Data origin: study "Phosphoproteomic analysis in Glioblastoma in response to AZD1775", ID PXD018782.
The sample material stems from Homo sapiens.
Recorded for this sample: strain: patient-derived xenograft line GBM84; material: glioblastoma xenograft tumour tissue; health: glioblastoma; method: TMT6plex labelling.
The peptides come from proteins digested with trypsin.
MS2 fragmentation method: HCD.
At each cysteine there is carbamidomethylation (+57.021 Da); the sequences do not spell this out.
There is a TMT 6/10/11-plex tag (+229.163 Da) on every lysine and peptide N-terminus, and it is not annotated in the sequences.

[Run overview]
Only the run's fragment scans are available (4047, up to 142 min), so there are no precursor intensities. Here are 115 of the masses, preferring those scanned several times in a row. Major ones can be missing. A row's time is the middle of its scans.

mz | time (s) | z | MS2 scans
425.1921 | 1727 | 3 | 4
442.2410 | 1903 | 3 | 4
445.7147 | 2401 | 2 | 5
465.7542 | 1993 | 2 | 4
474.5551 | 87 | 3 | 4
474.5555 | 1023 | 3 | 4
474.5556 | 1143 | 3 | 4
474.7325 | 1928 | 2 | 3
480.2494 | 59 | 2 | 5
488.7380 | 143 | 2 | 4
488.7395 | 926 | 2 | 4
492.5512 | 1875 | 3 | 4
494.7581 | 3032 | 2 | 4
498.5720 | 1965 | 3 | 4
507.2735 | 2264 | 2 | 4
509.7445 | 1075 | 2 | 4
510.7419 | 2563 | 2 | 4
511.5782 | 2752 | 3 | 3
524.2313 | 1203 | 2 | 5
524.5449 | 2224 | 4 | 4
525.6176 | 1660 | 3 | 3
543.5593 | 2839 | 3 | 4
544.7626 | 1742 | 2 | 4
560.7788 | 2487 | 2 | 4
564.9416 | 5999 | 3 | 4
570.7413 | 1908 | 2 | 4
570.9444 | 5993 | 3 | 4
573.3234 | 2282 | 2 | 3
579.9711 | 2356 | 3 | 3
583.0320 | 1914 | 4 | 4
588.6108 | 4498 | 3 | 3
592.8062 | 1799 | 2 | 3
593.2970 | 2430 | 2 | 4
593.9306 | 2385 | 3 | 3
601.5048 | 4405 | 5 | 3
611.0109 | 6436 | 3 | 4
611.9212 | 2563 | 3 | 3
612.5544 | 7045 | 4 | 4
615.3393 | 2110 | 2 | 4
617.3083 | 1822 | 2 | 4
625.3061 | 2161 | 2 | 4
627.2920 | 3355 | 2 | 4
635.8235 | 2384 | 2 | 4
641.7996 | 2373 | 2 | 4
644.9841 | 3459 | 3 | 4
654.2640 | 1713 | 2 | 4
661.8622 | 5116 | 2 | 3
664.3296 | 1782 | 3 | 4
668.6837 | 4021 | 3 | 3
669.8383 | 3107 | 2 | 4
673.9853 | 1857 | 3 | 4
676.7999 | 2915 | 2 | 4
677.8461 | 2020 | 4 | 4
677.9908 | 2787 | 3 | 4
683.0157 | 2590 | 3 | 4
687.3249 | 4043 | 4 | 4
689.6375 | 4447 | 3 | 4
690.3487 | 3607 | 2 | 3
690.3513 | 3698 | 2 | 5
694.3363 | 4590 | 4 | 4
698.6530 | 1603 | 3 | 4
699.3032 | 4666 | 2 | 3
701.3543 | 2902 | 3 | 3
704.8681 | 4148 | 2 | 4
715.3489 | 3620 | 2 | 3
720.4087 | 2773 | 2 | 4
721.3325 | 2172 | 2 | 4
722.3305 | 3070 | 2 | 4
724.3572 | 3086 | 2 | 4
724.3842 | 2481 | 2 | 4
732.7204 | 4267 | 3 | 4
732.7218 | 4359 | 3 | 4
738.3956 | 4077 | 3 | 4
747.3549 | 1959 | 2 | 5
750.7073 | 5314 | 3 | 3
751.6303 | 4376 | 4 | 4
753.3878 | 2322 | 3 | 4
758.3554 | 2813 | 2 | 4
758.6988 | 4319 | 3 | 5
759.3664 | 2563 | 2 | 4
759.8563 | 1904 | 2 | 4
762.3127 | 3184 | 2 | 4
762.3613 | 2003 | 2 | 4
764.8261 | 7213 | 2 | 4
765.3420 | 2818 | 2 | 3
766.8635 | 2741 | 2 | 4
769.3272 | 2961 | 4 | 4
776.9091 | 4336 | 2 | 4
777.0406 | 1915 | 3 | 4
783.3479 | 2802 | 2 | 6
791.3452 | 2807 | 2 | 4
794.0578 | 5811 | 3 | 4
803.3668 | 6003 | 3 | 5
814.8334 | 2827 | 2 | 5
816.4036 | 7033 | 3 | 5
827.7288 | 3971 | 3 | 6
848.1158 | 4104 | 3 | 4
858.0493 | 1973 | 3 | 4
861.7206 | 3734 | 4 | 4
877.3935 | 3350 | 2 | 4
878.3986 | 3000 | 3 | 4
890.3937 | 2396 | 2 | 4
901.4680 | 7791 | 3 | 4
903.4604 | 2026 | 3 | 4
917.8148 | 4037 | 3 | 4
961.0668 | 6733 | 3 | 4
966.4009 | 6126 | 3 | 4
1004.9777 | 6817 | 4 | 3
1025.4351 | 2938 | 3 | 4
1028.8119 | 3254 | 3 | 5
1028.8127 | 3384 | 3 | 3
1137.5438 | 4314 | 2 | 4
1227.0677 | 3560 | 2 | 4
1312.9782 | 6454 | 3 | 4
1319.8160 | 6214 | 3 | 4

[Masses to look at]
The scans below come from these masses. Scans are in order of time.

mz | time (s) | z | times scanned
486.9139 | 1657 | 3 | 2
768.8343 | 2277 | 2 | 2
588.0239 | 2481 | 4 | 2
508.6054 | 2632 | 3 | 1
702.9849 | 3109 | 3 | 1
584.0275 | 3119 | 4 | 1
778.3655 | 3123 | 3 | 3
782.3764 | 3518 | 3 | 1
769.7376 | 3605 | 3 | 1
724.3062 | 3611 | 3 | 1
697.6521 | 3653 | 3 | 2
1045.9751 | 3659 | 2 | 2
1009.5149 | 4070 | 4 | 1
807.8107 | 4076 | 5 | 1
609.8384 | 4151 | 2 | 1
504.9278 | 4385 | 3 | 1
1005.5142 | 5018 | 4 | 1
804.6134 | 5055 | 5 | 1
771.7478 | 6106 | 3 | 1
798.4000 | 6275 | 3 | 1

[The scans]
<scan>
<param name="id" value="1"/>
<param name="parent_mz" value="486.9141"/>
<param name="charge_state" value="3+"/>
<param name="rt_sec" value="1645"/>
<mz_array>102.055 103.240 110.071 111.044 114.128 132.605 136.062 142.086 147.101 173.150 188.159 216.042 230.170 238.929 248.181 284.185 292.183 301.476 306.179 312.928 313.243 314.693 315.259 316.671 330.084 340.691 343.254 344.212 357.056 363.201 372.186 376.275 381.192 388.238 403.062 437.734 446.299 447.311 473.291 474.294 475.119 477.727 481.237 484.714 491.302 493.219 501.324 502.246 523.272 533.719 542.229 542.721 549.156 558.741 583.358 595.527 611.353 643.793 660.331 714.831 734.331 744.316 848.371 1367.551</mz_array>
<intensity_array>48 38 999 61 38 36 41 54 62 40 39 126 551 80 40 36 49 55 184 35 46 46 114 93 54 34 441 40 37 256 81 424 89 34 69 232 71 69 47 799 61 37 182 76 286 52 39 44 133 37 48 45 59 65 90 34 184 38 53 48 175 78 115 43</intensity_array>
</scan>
Explained peaks:
376.28  y1 +K
491.30  y2 +D
734.33  y3 +Y[Phospho]
848.37  y4 +N
493.22  y5++ +H
558.74  y6++ +M
343.25  b1 +I
474.29  b2 +M
611.35  b3 +H
306.18  b3++
363.20  b4++ +N
484.71  b5++ +Y[Phospho]
542.23  b6++ +D
473.29  y2-H2O
533.72  b6-NH3++
315.26  a1
446.30  a2
583.36  a3
481.24  precursor-NH3+++
110.07  Imm-H
216.04  Imm-Y(ph)
230.17  whole tag
Potential peptides:
1) IMHNY[Phospho]DK (confidence 99%)

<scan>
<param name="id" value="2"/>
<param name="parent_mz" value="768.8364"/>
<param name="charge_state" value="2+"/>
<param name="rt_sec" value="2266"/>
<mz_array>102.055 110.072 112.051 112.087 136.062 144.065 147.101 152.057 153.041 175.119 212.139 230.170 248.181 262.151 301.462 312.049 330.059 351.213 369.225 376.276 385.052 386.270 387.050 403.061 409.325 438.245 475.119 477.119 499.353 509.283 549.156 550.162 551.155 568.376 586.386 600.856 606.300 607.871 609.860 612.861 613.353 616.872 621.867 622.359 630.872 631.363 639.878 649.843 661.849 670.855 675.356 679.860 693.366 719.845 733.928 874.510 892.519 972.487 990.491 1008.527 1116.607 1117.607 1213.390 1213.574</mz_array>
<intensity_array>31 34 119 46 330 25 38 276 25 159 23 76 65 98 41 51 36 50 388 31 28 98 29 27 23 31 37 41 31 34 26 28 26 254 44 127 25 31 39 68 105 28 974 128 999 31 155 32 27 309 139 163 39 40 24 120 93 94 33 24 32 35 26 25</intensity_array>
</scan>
Explained peaks: no ion series assigned
Potential peptides: no confident match

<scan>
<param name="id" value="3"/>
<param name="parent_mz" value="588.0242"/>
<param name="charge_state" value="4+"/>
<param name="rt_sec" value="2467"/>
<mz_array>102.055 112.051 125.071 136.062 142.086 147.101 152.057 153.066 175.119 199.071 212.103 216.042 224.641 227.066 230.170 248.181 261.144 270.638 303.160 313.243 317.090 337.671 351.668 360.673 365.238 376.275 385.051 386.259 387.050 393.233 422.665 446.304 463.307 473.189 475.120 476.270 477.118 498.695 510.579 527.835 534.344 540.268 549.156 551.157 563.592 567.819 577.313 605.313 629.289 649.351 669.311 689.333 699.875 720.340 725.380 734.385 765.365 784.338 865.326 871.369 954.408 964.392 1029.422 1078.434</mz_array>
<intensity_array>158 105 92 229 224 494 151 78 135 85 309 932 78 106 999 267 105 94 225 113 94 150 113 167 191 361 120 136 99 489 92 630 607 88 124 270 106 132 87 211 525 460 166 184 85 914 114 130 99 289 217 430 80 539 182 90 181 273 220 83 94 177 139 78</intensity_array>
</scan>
Explained peaks:
376.28  y1 +K
463.31  y2 +S
534.34  y3 +A
446.30  y4++ +K
567.82  y5++ +Y[Phospho]
649.35  y6++ +Y
699.88  y7++ +T
393.23  b1 +Y
540.27  b2 +M[Oxidation]
669.31  b3 +E
784.34  b4 +D
734.39  y8-H3PO4++
476.27  b2-CH4SO
605.31  b3-CH4SO
720.34  b4-CH4SO
954.41  b6-H3PO4
365.24  a1
102.06  Imm-E
216.04  Imm-Y(ph)
230.17  whole tag
Potential peptides:
1) YM[Oxidation]EDS[Phospho]TYY[Phospho]KASK (confidence 40%)
2) YM[Oxidation]EDST[Phospho]YY[Phospho]KASK (confidence 25%)
3) YM[Oxidation]EDS[Phospho]TY[Phospho]YKASK (confidence 15%)
4) YM[Oxidation]EDST[Phospho]Y[Phospho]YKASK (confidence 15%)

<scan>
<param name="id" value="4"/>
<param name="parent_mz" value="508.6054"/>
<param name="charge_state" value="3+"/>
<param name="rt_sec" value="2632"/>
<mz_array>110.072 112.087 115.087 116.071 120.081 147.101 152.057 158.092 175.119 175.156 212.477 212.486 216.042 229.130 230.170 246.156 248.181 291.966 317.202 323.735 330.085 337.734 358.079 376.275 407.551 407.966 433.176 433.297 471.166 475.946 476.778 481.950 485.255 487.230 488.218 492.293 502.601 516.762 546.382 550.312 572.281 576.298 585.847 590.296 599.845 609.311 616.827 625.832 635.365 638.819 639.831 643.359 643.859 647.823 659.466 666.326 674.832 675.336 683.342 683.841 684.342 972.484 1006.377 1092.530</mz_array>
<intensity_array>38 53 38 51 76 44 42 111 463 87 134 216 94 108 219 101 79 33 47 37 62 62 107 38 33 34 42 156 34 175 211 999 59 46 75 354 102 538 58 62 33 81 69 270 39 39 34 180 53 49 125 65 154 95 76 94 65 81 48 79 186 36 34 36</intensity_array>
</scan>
Explained peaks:
175.12  y1 +R
246.16  y2 +A
492.29  y4 +FV
317.20  b1 +S
337.73  b2++ +K
516.76  b4++ +Y[Phospho]D
590.30  b5++ +F
639.83  b6++ +V
158.09  y1-NH3
229.13  y2-NH3
475.95  precursor-H3PO4+++
502.60  precursor-H2O+++
112.09  Imm-R-NH3
120.08  Imm-F
216.04  Imm-Y(ph)
230.17  whole tag
Potential peptides:
1) SKY[Phospho]DFVAR (confidence 99%)

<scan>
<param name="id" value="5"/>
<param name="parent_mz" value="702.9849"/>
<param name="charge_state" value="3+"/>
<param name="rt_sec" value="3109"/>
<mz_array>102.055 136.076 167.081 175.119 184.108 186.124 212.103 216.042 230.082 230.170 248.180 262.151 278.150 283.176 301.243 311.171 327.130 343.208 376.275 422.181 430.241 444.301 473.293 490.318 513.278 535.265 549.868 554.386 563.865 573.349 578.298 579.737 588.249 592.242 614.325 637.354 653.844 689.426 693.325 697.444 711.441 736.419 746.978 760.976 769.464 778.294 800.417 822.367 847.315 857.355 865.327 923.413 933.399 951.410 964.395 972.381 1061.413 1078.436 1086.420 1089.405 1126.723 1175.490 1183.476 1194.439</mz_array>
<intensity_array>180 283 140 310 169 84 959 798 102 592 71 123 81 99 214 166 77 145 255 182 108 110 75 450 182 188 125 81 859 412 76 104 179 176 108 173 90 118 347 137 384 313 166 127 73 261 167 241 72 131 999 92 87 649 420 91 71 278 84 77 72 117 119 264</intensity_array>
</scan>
Explained peaks:
376.28  y1 +K
490.32  y2 +N
637.35  y3 +M[Oxidation]
800.42  y4 +Y
578.30  b4
693.33  b5 +D
822.37  b6 +E
951.41  b7 +E
1194.44  b8 +Y[Phospho]
473.29  y2-NH3
736.42  y4-CH4SO
933.40  b7-H2O
923.41  a7
102.06  Imm-E
136.08  Imm-Y
216.04  Imm-Y(ph)
230.17  whole tag
Potential peptides:
1) SSSSDEEY[Phospho]IYM[Oxidation]NK (confidence 99%)

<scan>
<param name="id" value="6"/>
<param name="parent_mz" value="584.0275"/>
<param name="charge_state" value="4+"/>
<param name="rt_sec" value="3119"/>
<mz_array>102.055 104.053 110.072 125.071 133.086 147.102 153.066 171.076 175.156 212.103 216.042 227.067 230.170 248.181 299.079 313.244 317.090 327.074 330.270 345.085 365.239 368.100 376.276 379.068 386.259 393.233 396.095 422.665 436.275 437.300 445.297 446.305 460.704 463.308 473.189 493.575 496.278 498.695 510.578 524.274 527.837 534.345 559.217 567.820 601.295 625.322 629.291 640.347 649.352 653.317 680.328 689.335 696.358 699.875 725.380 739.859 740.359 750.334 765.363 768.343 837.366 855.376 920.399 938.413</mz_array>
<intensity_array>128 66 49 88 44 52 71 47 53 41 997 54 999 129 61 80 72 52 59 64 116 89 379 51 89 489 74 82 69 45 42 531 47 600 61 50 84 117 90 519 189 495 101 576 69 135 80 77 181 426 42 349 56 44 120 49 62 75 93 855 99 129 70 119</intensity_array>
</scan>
Explained peaks:
376.28  y1 +K
463.31  y2 +S
534.35  y3 +A
446.31  y4++ +K
567.82  y5++ +Y[Phospho]
689.34  y6++ +Y[Phospho]
739.86  y7++ +T
493.58  y7+++
393.23  b1 +Y
524.27  b2 +M
653.32  b3 +E
768.34  b4 +D
855.38  b5 +S
445.30  y2-H2O
437.30  y4-H2O++
680.33  y6-H2O++
750.33  b4-H2O
837.37  b5-H2O
938.41  b6-H2O
365.24  a1
496.28  a2
625.32  a3
317.09  internal TY[Phospho]-CO
327.07  internal TY[Phospho]-H2O
345.09  internal TY[Phospho]
601.30  internal Y[Phospho]K
102.06  Imm-E
104.05  Imm-M
216.04  Imm-Y(ph)
230.17  whole tag
740.36  y7++ iso1
Potential peptides:
1) YMEDSTY[Phospho]Y[Phospho]KASK (confidence 60%)
2) YMEDST[Phospho]Y[Phospho]YKASK (confidence 20%)
3) YMEDST[Phospho]YY[Phospho]KASK (confidence 10%)

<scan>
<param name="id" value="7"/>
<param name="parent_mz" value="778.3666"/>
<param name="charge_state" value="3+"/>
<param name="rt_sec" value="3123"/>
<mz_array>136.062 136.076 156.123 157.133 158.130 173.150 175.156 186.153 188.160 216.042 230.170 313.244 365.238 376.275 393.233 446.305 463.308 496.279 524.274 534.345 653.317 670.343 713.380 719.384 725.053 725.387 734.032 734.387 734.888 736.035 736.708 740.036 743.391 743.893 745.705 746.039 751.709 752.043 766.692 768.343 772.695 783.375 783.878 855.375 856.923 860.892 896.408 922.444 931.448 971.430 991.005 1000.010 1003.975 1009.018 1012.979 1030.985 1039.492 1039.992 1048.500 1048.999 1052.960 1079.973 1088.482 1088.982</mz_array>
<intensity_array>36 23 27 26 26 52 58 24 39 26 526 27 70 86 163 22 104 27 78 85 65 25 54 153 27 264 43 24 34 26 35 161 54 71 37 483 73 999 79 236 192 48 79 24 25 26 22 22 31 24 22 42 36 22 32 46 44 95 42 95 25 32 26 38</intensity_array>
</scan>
Explained peaks:
376.28  y1 +K
463.31  y2 +S
534.35  y3 +A
446.31  y4++ +K
783.38  y8++
393.23  b1 +Y
524.27  b2 +M
653.32  b3 +E
768.34  b4 +D
855.38  b5 +S
734.39  y8-H3PO4++
896.41  y10-H2O++
365.24  a1
496.28  a2
745.71  precursor-H3PO4+++
772.70  precursor-NH3+++
136.08  Imm-Y
216.04  Imm-Y(ph)
230.17  whole tag
734.89  y8-H3PO4++ iso1
783.88  y8++ iso1
Potential peptides:
1) YMEDST[Phospho]Y[Phospho]YKASK (confidence 40%)
2) YMEDSTY[Phospho]Y[Phospho]KASK (confidence 30%)
3) YMEDST[Phospho]YY[Phospho]KASK (confidence 25%)

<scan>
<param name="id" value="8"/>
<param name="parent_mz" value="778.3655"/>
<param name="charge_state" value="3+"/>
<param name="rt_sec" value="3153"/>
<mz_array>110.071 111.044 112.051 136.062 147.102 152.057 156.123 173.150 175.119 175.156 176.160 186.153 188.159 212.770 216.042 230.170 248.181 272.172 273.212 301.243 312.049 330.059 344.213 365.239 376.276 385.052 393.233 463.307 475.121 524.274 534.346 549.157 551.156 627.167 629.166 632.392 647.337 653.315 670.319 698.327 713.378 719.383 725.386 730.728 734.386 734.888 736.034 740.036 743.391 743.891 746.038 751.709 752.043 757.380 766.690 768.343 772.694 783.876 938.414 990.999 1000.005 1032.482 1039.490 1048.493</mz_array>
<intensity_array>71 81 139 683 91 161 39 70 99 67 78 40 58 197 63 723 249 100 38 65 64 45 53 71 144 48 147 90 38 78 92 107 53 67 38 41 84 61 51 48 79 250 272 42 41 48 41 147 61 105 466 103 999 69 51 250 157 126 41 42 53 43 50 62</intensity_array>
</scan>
Explained peaks:
376.28  y1 +K
463.31  y2 +S
534.35  y3 +A
393.23  b1 +Y
524.27  b2 +M
653.32  b3 +E
768.34  b4 +D
734.39  y8-H3PO4++
938.41  b6-H3PO4
365.24  a1
772.69  precursor-NH3+++
216.04  Imm-Y(ph)
230.17  whole tag
734.89  y8-H3PO4++ iso1
Potential peptides:
1) YMEDS[Phospho]TYY[Phospho]KASK (confidence 20%)
2) YMEDST[Phospho]YY[Phospho]KASK (confidence 20%)
3) YMEDSTY[Phospho]Y[Phospho]KASK (confidence 15%)
4) YMEDS[Phospho]TY[Phospho]YKASK (confidence 15%)

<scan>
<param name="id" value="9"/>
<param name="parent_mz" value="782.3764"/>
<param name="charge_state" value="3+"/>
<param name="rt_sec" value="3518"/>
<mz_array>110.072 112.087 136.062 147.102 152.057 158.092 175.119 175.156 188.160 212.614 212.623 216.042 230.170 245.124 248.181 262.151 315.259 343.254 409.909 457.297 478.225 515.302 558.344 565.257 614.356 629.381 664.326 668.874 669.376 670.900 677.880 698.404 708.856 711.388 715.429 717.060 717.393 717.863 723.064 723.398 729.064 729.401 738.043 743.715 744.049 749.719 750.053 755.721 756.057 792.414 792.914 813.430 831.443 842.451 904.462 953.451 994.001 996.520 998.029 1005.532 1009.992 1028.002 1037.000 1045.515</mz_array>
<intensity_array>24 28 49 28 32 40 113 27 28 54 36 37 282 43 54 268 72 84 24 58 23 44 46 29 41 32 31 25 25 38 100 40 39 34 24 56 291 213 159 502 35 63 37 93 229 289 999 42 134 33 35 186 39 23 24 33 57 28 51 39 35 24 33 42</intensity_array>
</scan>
Explained peaks:
175.12  y1 +R
262.15  y2 +S
478.23  y4 +SE
565.26  y5 +S
664.33  y6 +V
717.86  y10++
343.25  b1 +I
457.30  b2 +N
558.34  b3 +T
629.38  b4 +A
158.09  y1-NH3
245.12  y2-NH3
708.86  y10-H2O++
698.40  b5-H3PO4
813.43  b6-H3PO4
614.36  b8-H3PO4++
670.90  b9-H3PO4++
792.41  b10-H3PO4++
315.26  a1
749.72  precursor-H3PO4+++
112.09  Imm-R-NH3
216.04  Imm-Y(ph)
230.17  whole tag
792.91  b10-H3PO4++ iso1
Potential peptides:
1) INTAS[Phospho]DGKLY[Phospho]VSSESR (confidence 99%)

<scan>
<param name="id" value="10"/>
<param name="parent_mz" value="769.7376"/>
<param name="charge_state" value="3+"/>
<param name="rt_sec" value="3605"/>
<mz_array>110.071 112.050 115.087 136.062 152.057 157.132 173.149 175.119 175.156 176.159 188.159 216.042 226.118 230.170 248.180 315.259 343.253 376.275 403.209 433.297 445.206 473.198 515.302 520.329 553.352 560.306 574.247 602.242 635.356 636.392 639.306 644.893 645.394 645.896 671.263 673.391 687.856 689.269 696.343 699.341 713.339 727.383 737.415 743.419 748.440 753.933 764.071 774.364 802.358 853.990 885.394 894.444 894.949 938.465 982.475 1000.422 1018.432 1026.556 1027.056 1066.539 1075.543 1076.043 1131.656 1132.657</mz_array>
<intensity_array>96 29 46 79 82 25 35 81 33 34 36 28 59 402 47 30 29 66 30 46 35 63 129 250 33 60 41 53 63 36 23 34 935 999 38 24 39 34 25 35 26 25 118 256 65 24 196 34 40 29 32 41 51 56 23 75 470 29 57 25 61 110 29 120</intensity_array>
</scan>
Explained peaks:
376.28  y1 +K
433.30  y2 +G
520.33  y3 +S
635.36  y4 +D
748.44  y5 +L
553.35  y6++ +K
645.39  y8++ +PS
473.20  b1 +Y[Phospho]
602.24  b2 +E
689.27  b3 +S
802.36  b4 +L
1018.43  b6 +TD
894.44  b11++
636.39  y8-H2O++
671.26  b3-H2O
885.39  b5-H2O
1000.42  b6-H2O
445.21  a1
574.25  a2
774.36  a4
764.07  precursor-NH3+++
216.04  Imm-Y(ph)
230.17  whole tag
645.90  y8++ iso1
894.95  b11++ iso1
Potential peptides:
1) Y[Phospho]ESLTDPSKLDSGK (confidence 99%)

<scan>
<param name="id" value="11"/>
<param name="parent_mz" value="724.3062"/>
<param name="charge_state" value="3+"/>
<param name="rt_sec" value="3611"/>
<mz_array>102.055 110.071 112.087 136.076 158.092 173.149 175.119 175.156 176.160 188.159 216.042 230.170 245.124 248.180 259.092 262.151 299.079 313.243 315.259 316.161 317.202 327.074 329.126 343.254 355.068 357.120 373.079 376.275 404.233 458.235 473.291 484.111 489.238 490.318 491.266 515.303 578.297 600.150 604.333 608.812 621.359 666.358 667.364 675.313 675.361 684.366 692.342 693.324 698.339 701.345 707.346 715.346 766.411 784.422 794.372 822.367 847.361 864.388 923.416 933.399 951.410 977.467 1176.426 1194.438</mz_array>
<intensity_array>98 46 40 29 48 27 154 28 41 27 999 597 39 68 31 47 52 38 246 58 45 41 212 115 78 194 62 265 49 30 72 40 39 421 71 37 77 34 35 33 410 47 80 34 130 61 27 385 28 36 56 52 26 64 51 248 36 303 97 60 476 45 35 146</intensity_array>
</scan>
Relative to scan 5, this peptide measures about 63.96 Da heavier. Recurring here: that scan's b4, b5, b6, b7, b8, y1 and y2. Shifted by that mass: scan 5's y4 to 864.39.
Explained peaks:
376.28  y1 +K
490.32  y2 +N
621.36  y3 +M
864.39  y4 +Y[Phospho]
977.47  y5 +I
489.24  y5++
317.20  b1 +S
404.23  b2 +S
491.27  b3 +S
578.30  b4 +S
693.32  b5 +D
822.37  b6 +E
951.41  b7 +E
1194.44  b8 +Y[Phospho]
473.29  y2-NH3
604.33  y3-NH3
847.36  y4-NH3
675.31  b5-H2O
933.40  b7-H2O
1176.43  b8-H2O
794.37  a6
923.42  a7
259.09  internal EE
329.13  internal Y[Phospho]I-CO
355.07  internal EY[Phospho]-H2O
357.12  internal Y[Phospho]I
373.08  internal EY[Phospho]
600.15  internal Y[Phospho]IY[Phospho]
102.06  Imm-E
136.08  Imm-Y
216.04  Imm-Y(ph)
230.17  whole tag
Potential peptides:
1) SSSSDEEY[Phospho]IY[Phospho]MNK (confidence 99%)

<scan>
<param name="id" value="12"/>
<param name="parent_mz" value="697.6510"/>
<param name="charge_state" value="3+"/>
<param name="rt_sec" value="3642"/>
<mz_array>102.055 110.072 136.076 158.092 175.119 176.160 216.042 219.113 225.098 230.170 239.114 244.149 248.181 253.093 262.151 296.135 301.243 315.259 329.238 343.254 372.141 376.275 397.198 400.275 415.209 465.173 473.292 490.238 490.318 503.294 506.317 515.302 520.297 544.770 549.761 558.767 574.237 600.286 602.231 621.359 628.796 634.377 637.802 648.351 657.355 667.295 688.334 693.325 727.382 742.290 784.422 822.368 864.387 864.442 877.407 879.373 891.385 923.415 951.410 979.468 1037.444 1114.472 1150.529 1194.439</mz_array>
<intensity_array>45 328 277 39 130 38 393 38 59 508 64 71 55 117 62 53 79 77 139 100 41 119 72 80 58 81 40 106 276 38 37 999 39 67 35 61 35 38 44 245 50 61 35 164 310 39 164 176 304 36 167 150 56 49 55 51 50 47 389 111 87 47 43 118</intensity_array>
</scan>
Against scan 11, this peptide measures about 79.97 Da lighter. Shared peaks include that scan's b5, b6, b7, b8, y1, y2 and y3. Shifted by that mass: that scan's y4 to 784.42.
Explained peaks:
376.28  y1 +K
490.32  y2 +N
621.36  y3 +M
784.42  y4 +Y
693.33  b5
822.37  b6 +E
951.41  b7 +E
1194.44  b8 +Y[Phospho]
473.29  y2-NH3
923.42  a7
102.06  Imm-E
136.08  Imm-Y
216.04  Imm-Y(ph)
230.17  whole tag
Potential peptides:
1) SSSSDEEY[Phospho]IYMNK (confidence 60%)
2) SSSSDEEYIY[Phospho]MNK (confidence 40%)

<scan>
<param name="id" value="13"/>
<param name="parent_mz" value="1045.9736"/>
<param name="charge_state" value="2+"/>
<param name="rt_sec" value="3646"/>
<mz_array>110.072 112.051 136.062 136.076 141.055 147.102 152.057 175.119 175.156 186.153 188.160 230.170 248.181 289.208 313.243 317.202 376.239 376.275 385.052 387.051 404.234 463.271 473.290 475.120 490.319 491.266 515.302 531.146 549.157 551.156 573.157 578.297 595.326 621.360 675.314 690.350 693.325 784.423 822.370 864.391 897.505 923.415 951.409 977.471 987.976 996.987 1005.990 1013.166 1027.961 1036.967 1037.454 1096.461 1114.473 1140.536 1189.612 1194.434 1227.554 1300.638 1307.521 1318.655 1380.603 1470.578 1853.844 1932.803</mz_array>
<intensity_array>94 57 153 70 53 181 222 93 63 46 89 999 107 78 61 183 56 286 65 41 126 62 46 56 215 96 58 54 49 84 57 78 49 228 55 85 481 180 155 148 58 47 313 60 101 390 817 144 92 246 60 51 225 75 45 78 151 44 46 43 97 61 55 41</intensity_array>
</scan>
Compared with scan 11, this peptide measures about 79.96 Da lighter. Shared peaks include that scan's b5, b6, b7, y1, y2, y3, y4 and y5. Moved by the same mass: scan 11's b8 to 1114.47.
Explained peaks:
376.28  y1 +K
490.32  y2 +N
621.36  y3 +M
864.39  y4 +Y[Phospho]
977.47  y5 +I
1140.54  y6 +Y
317.20  b1 +S
404.23  b2 +S
491.27  b3 +S
578.30  b4 +S
693.33  b5 +D
822.37  b6 +E
951.41  b7 +E
1114.47  b8 +Y
1227.55  b9 +I
1470.58  b10 +Y[Phospho]
473.29  y2-NH3
1380.60  y8-H2O
675.31  b5-H2O
1096.46  b8-H2O
289.21  a1
376.24  a2
463.27  a3
923.42  a7
996.99  precursor-H3PO4++
1036.97  precursor-H2O++
1037.45  precursor-NH3++
136.08  Imm-Y
230.17  whole tag
Potential peptides:
1) SSSSDEEYIY[Phospho]MNK (confidence 95%)

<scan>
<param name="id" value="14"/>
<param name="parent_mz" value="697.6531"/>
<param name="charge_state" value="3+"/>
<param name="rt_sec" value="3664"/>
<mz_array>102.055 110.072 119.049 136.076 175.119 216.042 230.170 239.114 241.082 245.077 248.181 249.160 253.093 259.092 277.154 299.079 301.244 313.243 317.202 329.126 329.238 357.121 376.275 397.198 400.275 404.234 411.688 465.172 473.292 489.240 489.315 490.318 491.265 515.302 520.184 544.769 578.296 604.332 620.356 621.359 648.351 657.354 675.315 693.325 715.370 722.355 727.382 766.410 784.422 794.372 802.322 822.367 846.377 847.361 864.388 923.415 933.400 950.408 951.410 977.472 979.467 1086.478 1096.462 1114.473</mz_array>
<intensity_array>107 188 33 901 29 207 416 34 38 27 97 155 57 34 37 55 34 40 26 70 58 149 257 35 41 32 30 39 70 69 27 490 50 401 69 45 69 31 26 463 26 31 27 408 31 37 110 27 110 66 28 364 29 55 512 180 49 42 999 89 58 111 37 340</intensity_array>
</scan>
Same neutral mass as scan 13, in a different charge state and at about the same time. Recurring here: scan 13's b6, b7, b8, y1, y2, y3, y4 and y5.
Explained peaks:
376.28  y1 +K
490.32  y2 +N
621.36  y3 +M
864.39  y4 +Y[Phospho]
977.47  y5 +I
489.24  y5++
317.20  b1 +S
404.23  b2 +S
491.27  b3 +S
578.30  b4 +S
693.33  b5 +D
822.37  b6 +E
951.41  b7 +E
1114.47  b8 +Y
473.29  y2-NH3
604.33  y3-NH3
846.38  y4-H2O
847.36  y4-NH3
675.32  b5-H2O
933.40  b7-H2O
1096.46  b8-H2O
794.37  a6
923.42  a7
1086.48  a8
241.08  internal EE-H2O
245.08  internal DE
249.16  internal YI-CO
259.09  internal EE
277.15  internal YI
329.13  internal IY[Phospho]-CO
357.12  internal IY[Phospho]
520.18  internal YIY[Phospho]
102.06  Imm-E
136.08  Imm-Y
216.04  Imm-Y(ph)
230.17  whole tag
Potential peptides:
1) SSSSDEEYIY[Phospho]MNK (confidence 99%)

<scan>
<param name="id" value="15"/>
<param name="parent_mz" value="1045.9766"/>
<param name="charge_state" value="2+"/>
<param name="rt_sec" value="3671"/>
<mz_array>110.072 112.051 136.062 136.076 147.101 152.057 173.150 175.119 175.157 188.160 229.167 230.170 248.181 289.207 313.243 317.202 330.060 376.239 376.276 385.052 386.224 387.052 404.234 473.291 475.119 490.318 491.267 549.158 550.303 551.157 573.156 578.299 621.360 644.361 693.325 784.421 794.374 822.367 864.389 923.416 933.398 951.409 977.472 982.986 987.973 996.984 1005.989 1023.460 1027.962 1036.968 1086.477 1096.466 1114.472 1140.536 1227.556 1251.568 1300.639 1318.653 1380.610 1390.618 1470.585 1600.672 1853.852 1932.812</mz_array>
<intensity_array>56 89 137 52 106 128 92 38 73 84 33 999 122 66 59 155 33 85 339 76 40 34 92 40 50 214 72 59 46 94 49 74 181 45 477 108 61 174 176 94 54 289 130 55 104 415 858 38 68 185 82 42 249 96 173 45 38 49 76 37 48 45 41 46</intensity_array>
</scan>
The same neutral mass as scan 14, in a different charge state and at about the same time. The peaks in common include that scan's b6, b7, b8, y1, y2, y3, y4 and y5.
Explained peaks:
376.28  y1 +K
490.32  y2 +N
621.36  y3 +M
864.39  y4 +Y[Phospho]
977.47  y5 +I
1140.54  y6 +Y
1600.67  y10
317.20  b1 +S
404.23  b2 +S
491.27  b3 +S
578.30  b4 +S
693.33  b5 +D
822.37  b6 +E
951.41  b7 +E
1114.47  b8 +Y
1227.56  b9 +I
1470.59  b10 +Y[Phospho]
473.29  y2-NH3
1251.57  y7-H2O
1380.61  y8-H2O
386.22  b2-H2O
933.40  b7-H2O
1096.47  b8-H2O
289.21  a1
376.24  a2
550.30  a4
794.37  a6
923.42  a7
1086.48  a8
996.98  precursor-H3PO4++
1036.97  precursor-H2O++
136.08  Imm-Y
230.17  whole tag
Potential peptides:
1) SSSSDEEYIY[Phospho]MNK (confidence 99%)

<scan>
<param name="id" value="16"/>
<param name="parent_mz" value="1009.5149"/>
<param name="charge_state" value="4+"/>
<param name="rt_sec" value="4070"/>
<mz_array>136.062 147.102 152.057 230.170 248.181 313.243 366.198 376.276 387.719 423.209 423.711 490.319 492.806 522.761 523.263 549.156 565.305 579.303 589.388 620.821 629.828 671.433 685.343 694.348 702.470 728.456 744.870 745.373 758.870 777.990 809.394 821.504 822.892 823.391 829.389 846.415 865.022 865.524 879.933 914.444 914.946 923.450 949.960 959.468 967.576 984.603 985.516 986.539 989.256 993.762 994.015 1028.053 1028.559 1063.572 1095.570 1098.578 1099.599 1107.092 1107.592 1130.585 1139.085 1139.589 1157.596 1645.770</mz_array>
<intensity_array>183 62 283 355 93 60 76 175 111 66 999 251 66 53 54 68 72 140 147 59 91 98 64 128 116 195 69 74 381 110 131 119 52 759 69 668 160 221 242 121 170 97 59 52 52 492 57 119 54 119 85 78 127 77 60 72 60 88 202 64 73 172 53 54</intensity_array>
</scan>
Explained peaks:
376.28  y1 +K
490.32  y2 +N
589.39  y3 +V
702.47  y4 +L
984.60  y7 +PGQ
492.81  y7++
671.43  y8++ +K
728.46  y9++ +N
777.99  y10++ +V
821.50  y11++ +S
865.02  y12++ +S
986.54  y13++ +Y[Phospho]
1095.57  y15++ +AM[Oxidation]
1139.09  y16++ +S
366.20  b4++
846.42  b5 +D
423.71  b5++
522.76  b7++ +PT
1157.60  b8 +L
579.30  b8++
629.83  b9++ +T
694.35  b10++ +E
758.87  b11++ +E
1645.77  b12 +E
823.39  b12++
879.93  b13++ +I
923.45  b14++ +S
967.58  y7-NH3
1063.57  y15-CH4SO++
1107.09  y16-CH4SO++
1130.59  y16-NH3++
829.39  b5-NH3
1139.59  b8-H2O
620.82  b9-H2O++
685.34  b10-H2O++
914.44  b14-H2O++
949.96  b15-H2O++
230.17  whole tag
523.26  b7++ iso1
865.52  y12++ iso1
914.95  b14-H2O++ iso1
1107.59  y16-CH4SO++ iso1
Potential peptides:
1) SREEDPTLTEEEISAM[Oxidation]Y[Phospho]SSVNKPGQLVNK (confidence 95%)

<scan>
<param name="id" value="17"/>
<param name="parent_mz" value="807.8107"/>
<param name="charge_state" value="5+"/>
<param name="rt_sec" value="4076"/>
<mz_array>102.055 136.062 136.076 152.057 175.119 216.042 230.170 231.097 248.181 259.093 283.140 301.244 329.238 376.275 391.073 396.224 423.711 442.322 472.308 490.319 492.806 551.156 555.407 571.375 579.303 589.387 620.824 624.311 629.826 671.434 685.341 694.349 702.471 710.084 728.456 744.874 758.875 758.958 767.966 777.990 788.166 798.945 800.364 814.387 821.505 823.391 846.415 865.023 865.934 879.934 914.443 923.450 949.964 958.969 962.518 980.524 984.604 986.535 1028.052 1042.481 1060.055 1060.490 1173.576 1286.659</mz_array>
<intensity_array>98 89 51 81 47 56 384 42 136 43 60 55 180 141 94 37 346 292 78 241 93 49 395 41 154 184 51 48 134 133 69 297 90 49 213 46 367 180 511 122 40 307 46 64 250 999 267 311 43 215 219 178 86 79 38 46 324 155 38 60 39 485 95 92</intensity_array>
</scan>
Same neutral mass as scan 16, in a different charge state and at about the same time. Recurring here: that scan's y7, y7++, y8++, y9++, y10++, y11++, y12++ and y13++.
Explained peaks:
376.28  y1 +K
490.32  y2 +N
589.39  y3 +V
702.47  y4 +L
984.60  y7 +PGQ
492.81  y7++
671.43  y8++ +K
728.46  y9++ +N
777.99  y10++ +V
821.51  y11++ +S
865.02  y12++ +S
986.54  y13++ +Y[Phospho]
1060.06  y14++ +M[Oxidation]
846.42  b5
423.71  b5++
579.30  b8++ +PTL
629.83  b9++ +T
694.35  b10++ +E
758.88  b11++ +E
823.39  b12++ +E
879.93  b13++ +I
923.45  b14++ +S
958.97  b15++ +A
472.31  y2-H2O
571.38  y3-H2O
1028.05  y14-CH4SO++
620.82  b9-H2O++
685.34  b10-H2O++
814.39  b12-H2O++
914.44  b14-H2O++
949.96  b15-H2O++
231.10  internal TE
259.09  internal EE
283.14  internal PGQ
391.07  internal M[Oxidation]Y[Phospho]
396.22  internal PGQL
102.06  Imm-E
136.08  Imm-Y
216.04  Imm-Y(ph)
230.17  whole tag
Potential peptides:
1) SREEDPTLTEEEISAM[Oxidation]Y[Phospho]SSVNKPGQLVNK (confidence 98%)

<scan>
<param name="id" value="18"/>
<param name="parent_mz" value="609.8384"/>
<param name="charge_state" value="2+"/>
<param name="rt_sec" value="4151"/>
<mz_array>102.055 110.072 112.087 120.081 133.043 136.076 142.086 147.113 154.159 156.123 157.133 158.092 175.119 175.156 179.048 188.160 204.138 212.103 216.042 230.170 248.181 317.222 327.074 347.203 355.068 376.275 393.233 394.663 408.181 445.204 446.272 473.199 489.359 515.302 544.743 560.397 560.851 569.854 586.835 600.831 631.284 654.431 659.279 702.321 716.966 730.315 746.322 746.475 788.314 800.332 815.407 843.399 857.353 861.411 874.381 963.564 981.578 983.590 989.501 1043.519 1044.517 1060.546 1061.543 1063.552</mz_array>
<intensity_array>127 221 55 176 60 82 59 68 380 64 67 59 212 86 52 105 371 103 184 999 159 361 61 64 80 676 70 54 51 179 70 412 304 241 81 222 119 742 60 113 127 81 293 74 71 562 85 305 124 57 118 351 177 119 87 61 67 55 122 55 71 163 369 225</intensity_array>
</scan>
Explained peaks: no ion series assigned
Potential peptides: not identified

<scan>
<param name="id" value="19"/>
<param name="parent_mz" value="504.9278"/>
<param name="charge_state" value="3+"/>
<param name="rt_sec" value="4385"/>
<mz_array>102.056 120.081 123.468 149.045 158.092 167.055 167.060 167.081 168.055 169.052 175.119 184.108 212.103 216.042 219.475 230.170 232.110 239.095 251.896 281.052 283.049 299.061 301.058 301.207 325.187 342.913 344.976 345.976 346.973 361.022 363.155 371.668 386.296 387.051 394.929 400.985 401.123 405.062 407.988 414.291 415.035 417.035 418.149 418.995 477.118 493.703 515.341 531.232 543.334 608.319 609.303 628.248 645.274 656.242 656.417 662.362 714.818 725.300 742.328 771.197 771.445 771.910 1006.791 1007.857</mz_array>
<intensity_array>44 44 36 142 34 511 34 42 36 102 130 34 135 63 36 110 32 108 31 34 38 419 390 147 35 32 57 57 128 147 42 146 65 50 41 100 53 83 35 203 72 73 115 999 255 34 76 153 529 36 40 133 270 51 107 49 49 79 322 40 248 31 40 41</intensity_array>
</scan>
Explained peaks:
175.12  y1 +R
418.15  y2 +Y[Phospho]
531.23  y3 +L
645.27  y4 +N
742.33  y5 +P
371.67  y5++
301.21  b1 +A
414.29  b2 +L
543.33  b3 +E
656.42  b4 +L
771.45  b5 +D
158.09  y1-NH3
401.12  y2-NH3
628.25  y4-NH3
725.30  y5-NH3
363.16  y5-NH3++
386.30  a2
515.34  a3
325.19  internal PNL
102.06  Imm-E
216.04  Imm-Y(ph)
230.17  whole tag
Potential peptides:
1) ALELDPNLY[Phospho]R (confidence 99%)

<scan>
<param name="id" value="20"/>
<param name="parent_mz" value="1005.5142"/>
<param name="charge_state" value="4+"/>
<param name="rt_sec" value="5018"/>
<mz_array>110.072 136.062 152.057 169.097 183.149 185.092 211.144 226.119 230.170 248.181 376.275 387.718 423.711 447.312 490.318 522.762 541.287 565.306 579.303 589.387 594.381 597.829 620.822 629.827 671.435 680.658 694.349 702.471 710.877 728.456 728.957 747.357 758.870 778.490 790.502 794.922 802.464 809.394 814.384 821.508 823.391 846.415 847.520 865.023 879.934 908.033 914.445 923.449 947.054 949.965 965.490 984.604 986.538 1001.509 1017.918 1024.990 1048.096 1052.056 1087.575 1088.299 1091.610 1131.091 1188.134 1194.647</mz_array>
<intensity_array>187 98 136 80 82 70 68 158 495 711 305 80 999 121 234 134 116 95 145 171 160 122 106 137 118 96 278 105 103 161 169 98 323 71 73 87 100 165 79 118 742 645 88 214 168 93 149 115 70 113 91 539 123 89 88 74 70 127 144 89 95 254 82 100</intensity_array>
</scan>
Compared with scan 17, the neutral mass is about 15.99 Da lighter. Recurring here: that scan's y3, y4, y7, y8++, y9++, y11++, y12++ and y13++. Shifted by that mass, divided by the ion's charge: scan 17's y14++ to 1052.06.
Explained peaks:
376.28  y1 +K
490.32  y2 +N
589.39  y3 +V
702.47  y4 +L
984.60  y7 +PGQ
671.44  y8++ +K
728.46  y9++ +N
821.51  y11++ +SV
865.02  y12++ +S
986.54  y13++ +Y[Phospho]
1052.06  y14++ +M
1087.58  y15++ +A
1131.09  y16++ +S
846.42  b5
423.71  b5++
522.76  b7++ +PT
579.30  b8++ +L
629.83  b9++ +T
694.35  b10++ +E
758.87  b11++ +E
823.39  b12++ +E
879.93  b13++ +I
923.45  b14++ +S
620.82  b9-H2O++
814.38  b12-H2O++
914.45  b14-H2O++
949.97  b15-H2O++
230.17  whole tag
728.96  y9++ iso1
Potential peptides:
1) SREEDPTLTEEEISAMY[Phospho]SSVNKPGQLVNK (confidence 99%)

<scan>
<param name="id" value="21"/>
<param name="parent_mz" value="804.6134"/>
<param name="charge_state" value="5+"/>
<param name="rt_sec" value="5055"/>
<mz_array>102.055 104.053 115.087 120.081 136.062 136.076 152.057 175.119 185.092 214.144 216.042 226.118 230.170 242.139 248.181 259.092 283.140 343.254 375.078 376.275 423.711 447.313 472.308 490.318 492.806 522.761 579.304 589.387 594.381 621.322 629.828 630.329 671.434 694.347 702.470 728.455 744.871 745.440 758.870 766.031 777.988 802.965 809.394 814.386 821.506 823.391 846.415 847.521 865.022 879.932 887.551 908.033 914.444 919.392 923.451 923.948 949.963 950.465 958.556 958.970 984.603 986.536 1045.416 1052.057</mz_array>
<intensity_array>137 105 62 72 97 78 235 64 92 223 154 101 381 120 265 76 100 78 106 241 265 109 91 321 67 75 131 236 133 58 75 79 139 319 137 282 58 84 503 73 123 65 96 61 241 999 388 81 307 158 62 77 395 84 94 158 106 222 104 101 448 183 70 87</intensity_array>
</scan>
The same neutral mass as scan 20, at another charge. Shared peaks include scan 20's y4, y7, y8++, y9++, y11++, y12++, y13++ and y14++.
Explained peaks:
376.28  y1 +K
490.32  y2 +N
589.39  y3 +V
702.47  y4 +L
887.55  y6 +GQ
984.60  y7 +P
492.81  y7++
671.43  y8++ +K
728.46  y9++ +N
777.99  y10++ +V
821.51  y11++ +S
865.02  y12++ +S
986.54  y13++ +Y[Phospho]
1052.06  y14++ +M
846.42  b5
423.71  b5++
522.76  b7++ +PT
579.30  b8++ +L
629.83  b9++ +T
694.35  b10++ +E
758.87  b11++ +E
823.39  b12++ +E
879.93  b13++ +I
923.45  b14++ +S
958.97  b15++ +A
472.31  y2-H2O
814.39  b12-H2O++
914.44  b14-H2O++
949.96  b15-H2O++
259.09  internal EE
283.14  internal PGQ
375.08  internal MY[Phospho]
102.06  Imm-E
104.05  Imm-M
136.08  Imm-Y
216.04  Imm-Y(ph)
230.17  whole tag
630.33  b9++ iso1
923.95  b14++ iso1
950.47  b15-H2O++ iso1
Potential peptides:
1) SREEDPTLTEEEISAMY[Phospho]SSVNKPGQLVNK (confidence 98%)

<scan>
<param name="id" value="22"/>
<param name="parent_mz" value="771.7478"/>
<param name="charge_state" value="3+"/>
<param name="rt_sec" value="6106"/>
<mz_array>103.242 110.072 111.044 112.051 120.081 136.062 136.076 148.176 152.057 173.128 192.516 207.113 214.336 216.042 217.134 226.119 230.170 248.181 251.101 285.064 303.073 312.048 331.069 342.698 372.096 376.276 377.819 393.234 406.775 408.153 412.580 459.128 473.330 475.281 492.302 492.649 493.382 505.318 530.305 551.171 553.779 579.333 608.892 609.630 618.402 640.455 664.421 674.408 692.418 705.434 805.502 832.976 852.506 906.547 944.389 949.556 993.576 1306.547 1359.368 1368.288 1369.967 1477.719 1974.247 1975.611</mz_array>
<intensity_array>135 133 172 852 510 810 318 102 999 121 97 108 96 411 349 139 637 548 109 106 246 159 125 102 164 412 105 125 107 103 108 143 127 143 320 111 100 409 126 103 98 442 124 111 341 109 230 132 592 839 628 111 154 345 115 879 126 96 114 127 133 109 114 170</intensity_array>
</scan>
Explained peaks:
376.28  y1 +K
505.32  y2 +E
618.40  y3 +L
705.43  y4 +S
852.51  y5 +F
949.56  y6 +P
475.28  y6++
393.23  b1 +Y
492.30  b2 +V
579.33  b3 +S
692.42  b4 +L
805.50  b5 +I
906.55  b6 +T
993.58  b7 +S
530.31  y7-H2O++
674.41  b4-H2O
664.42  a4
226.12  internal QP
303.07  internal SY[Phospho]-CO
331.07  internal SY[Phospho]
372.10  internal Y[Phospho]Q
459.13  internal SY[Phospho]Q
120.08  Imm-F
136.08  Imm-Y
216.04  Imm-Y(ph)
230.17  whole tag
Potential peptides:
1) YVSLITSY[Phospho]QPFSLEK (confidence 98%)

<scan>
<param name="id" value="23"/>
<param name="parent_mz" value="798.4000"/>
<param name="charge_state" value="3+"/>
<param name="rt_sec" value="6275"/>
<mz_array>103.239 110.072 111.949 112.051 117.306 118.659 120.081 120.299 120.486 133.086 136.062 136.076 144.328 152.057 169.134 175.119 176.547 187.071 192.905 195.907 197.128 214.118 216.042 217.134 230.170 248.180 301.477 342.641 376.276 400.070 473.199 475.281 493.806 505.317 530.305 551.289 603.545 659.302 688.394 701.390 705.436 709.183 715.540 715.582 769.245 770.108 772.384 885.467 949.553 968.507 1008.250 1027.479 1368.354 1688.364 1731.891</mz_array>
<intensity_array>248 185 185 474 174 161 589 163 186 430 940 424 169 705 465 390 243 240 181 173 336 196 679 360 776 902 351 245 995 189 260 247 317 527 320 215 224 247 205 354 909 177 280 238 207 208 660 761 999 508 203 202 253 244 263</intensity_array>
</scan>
Compared with scan 22, this peptide measures about 79.96 Da heavier. Shared peaks include that scan's y1, y2, y4, y6 and y6++. Moved by the same mass: scan 22's b1 to 473.20, b3 to 659.30, b4 to 772.38, b5 to 885.47.
Explained peaks:
376.28  y1 +K
505.32  y2 +E
705.44  y4 +SL
949.55  y6 +PF
475.28  y6++
473.20  b1 +Y[Phospho]
659.30  b3 +VS
772.38  b4 +L
885.47  b5 +I
530.31  y7-H2O++
968.51  b6-H2O
120.08  Imm-F
136.08  Imm-Y
216.04  Imm-Y(ph)
230.17  whole tag
Potential peptides:
1) Y[Phospho]VSLITSY[Phospho]QPFSLEK (confidence 50%)
2) Y[Phospho]VSLITS[Phospho]YQPFSLEK (confidence 25%)
3) Y[Phospho]VSLIT[Phospho]SYQPFSLEK (confidence 20%)

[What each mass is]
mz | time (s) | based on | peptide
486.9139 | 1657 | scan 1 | IMHNY[Phospho]DK
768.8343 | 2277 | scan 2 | unassigned
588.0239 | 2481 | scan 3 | YM[Oxidation]EDS[Phospho]TYY[Phospho]KASK (site uncertain)
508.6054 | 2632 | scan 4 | SKY[Phospho]DFVAR
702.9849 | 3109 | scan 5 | SSSSDEEY[Phospho]IYM[Oxidation]NK
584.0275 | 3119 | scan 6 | YMEDSTY[Phospho]Y[Phospho]KASK (site uncertain)
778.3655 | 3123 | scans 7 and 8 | YMEDST[Phospho]Y[Phospho]YKASK (site uncertain)
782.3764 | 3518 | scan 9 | INTAS[Phospho]DGKLY[Phospho]VSSESR
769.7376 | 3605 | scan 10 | Y[Phospho]ESLTDPSKLDSGK
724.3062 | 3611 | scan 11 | SSSSDEEY[Phospho]IY[Phospho]MNK
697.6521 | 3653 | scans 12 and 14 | SSSSDEEYIY[Phospho]MNK
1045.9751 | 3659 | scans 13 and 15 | SSSSDEEYIY[Phospho]MNK
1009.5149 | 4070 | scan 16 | SREEDPTLTEEEISAM[Oxidation]Y[Phospho]SSVNKPGQLVNK
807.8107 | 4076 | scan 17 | SREEDPTLTEEEISAM[Oxidation]Y[Phospho]SSVNKPGQLVNK
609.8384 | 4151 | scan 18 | unassigned
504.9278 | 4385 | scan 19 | ALELDPNLY[Phospho]R
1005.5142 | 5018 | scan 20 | SREEDPTLTEEEISAMY[Phospho]SSVNKPGQLVNK
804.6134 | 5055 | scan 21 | SREEDPTLTEEEISAMY[Phospho]SSVNKPGQLVNK
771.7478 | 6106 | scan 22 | YVSLITSY[Phospho]QPFSLEK
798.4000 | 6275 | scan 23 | Y[Phospho]VSLITSY[Phospho]QPFSLEK (site uncertain)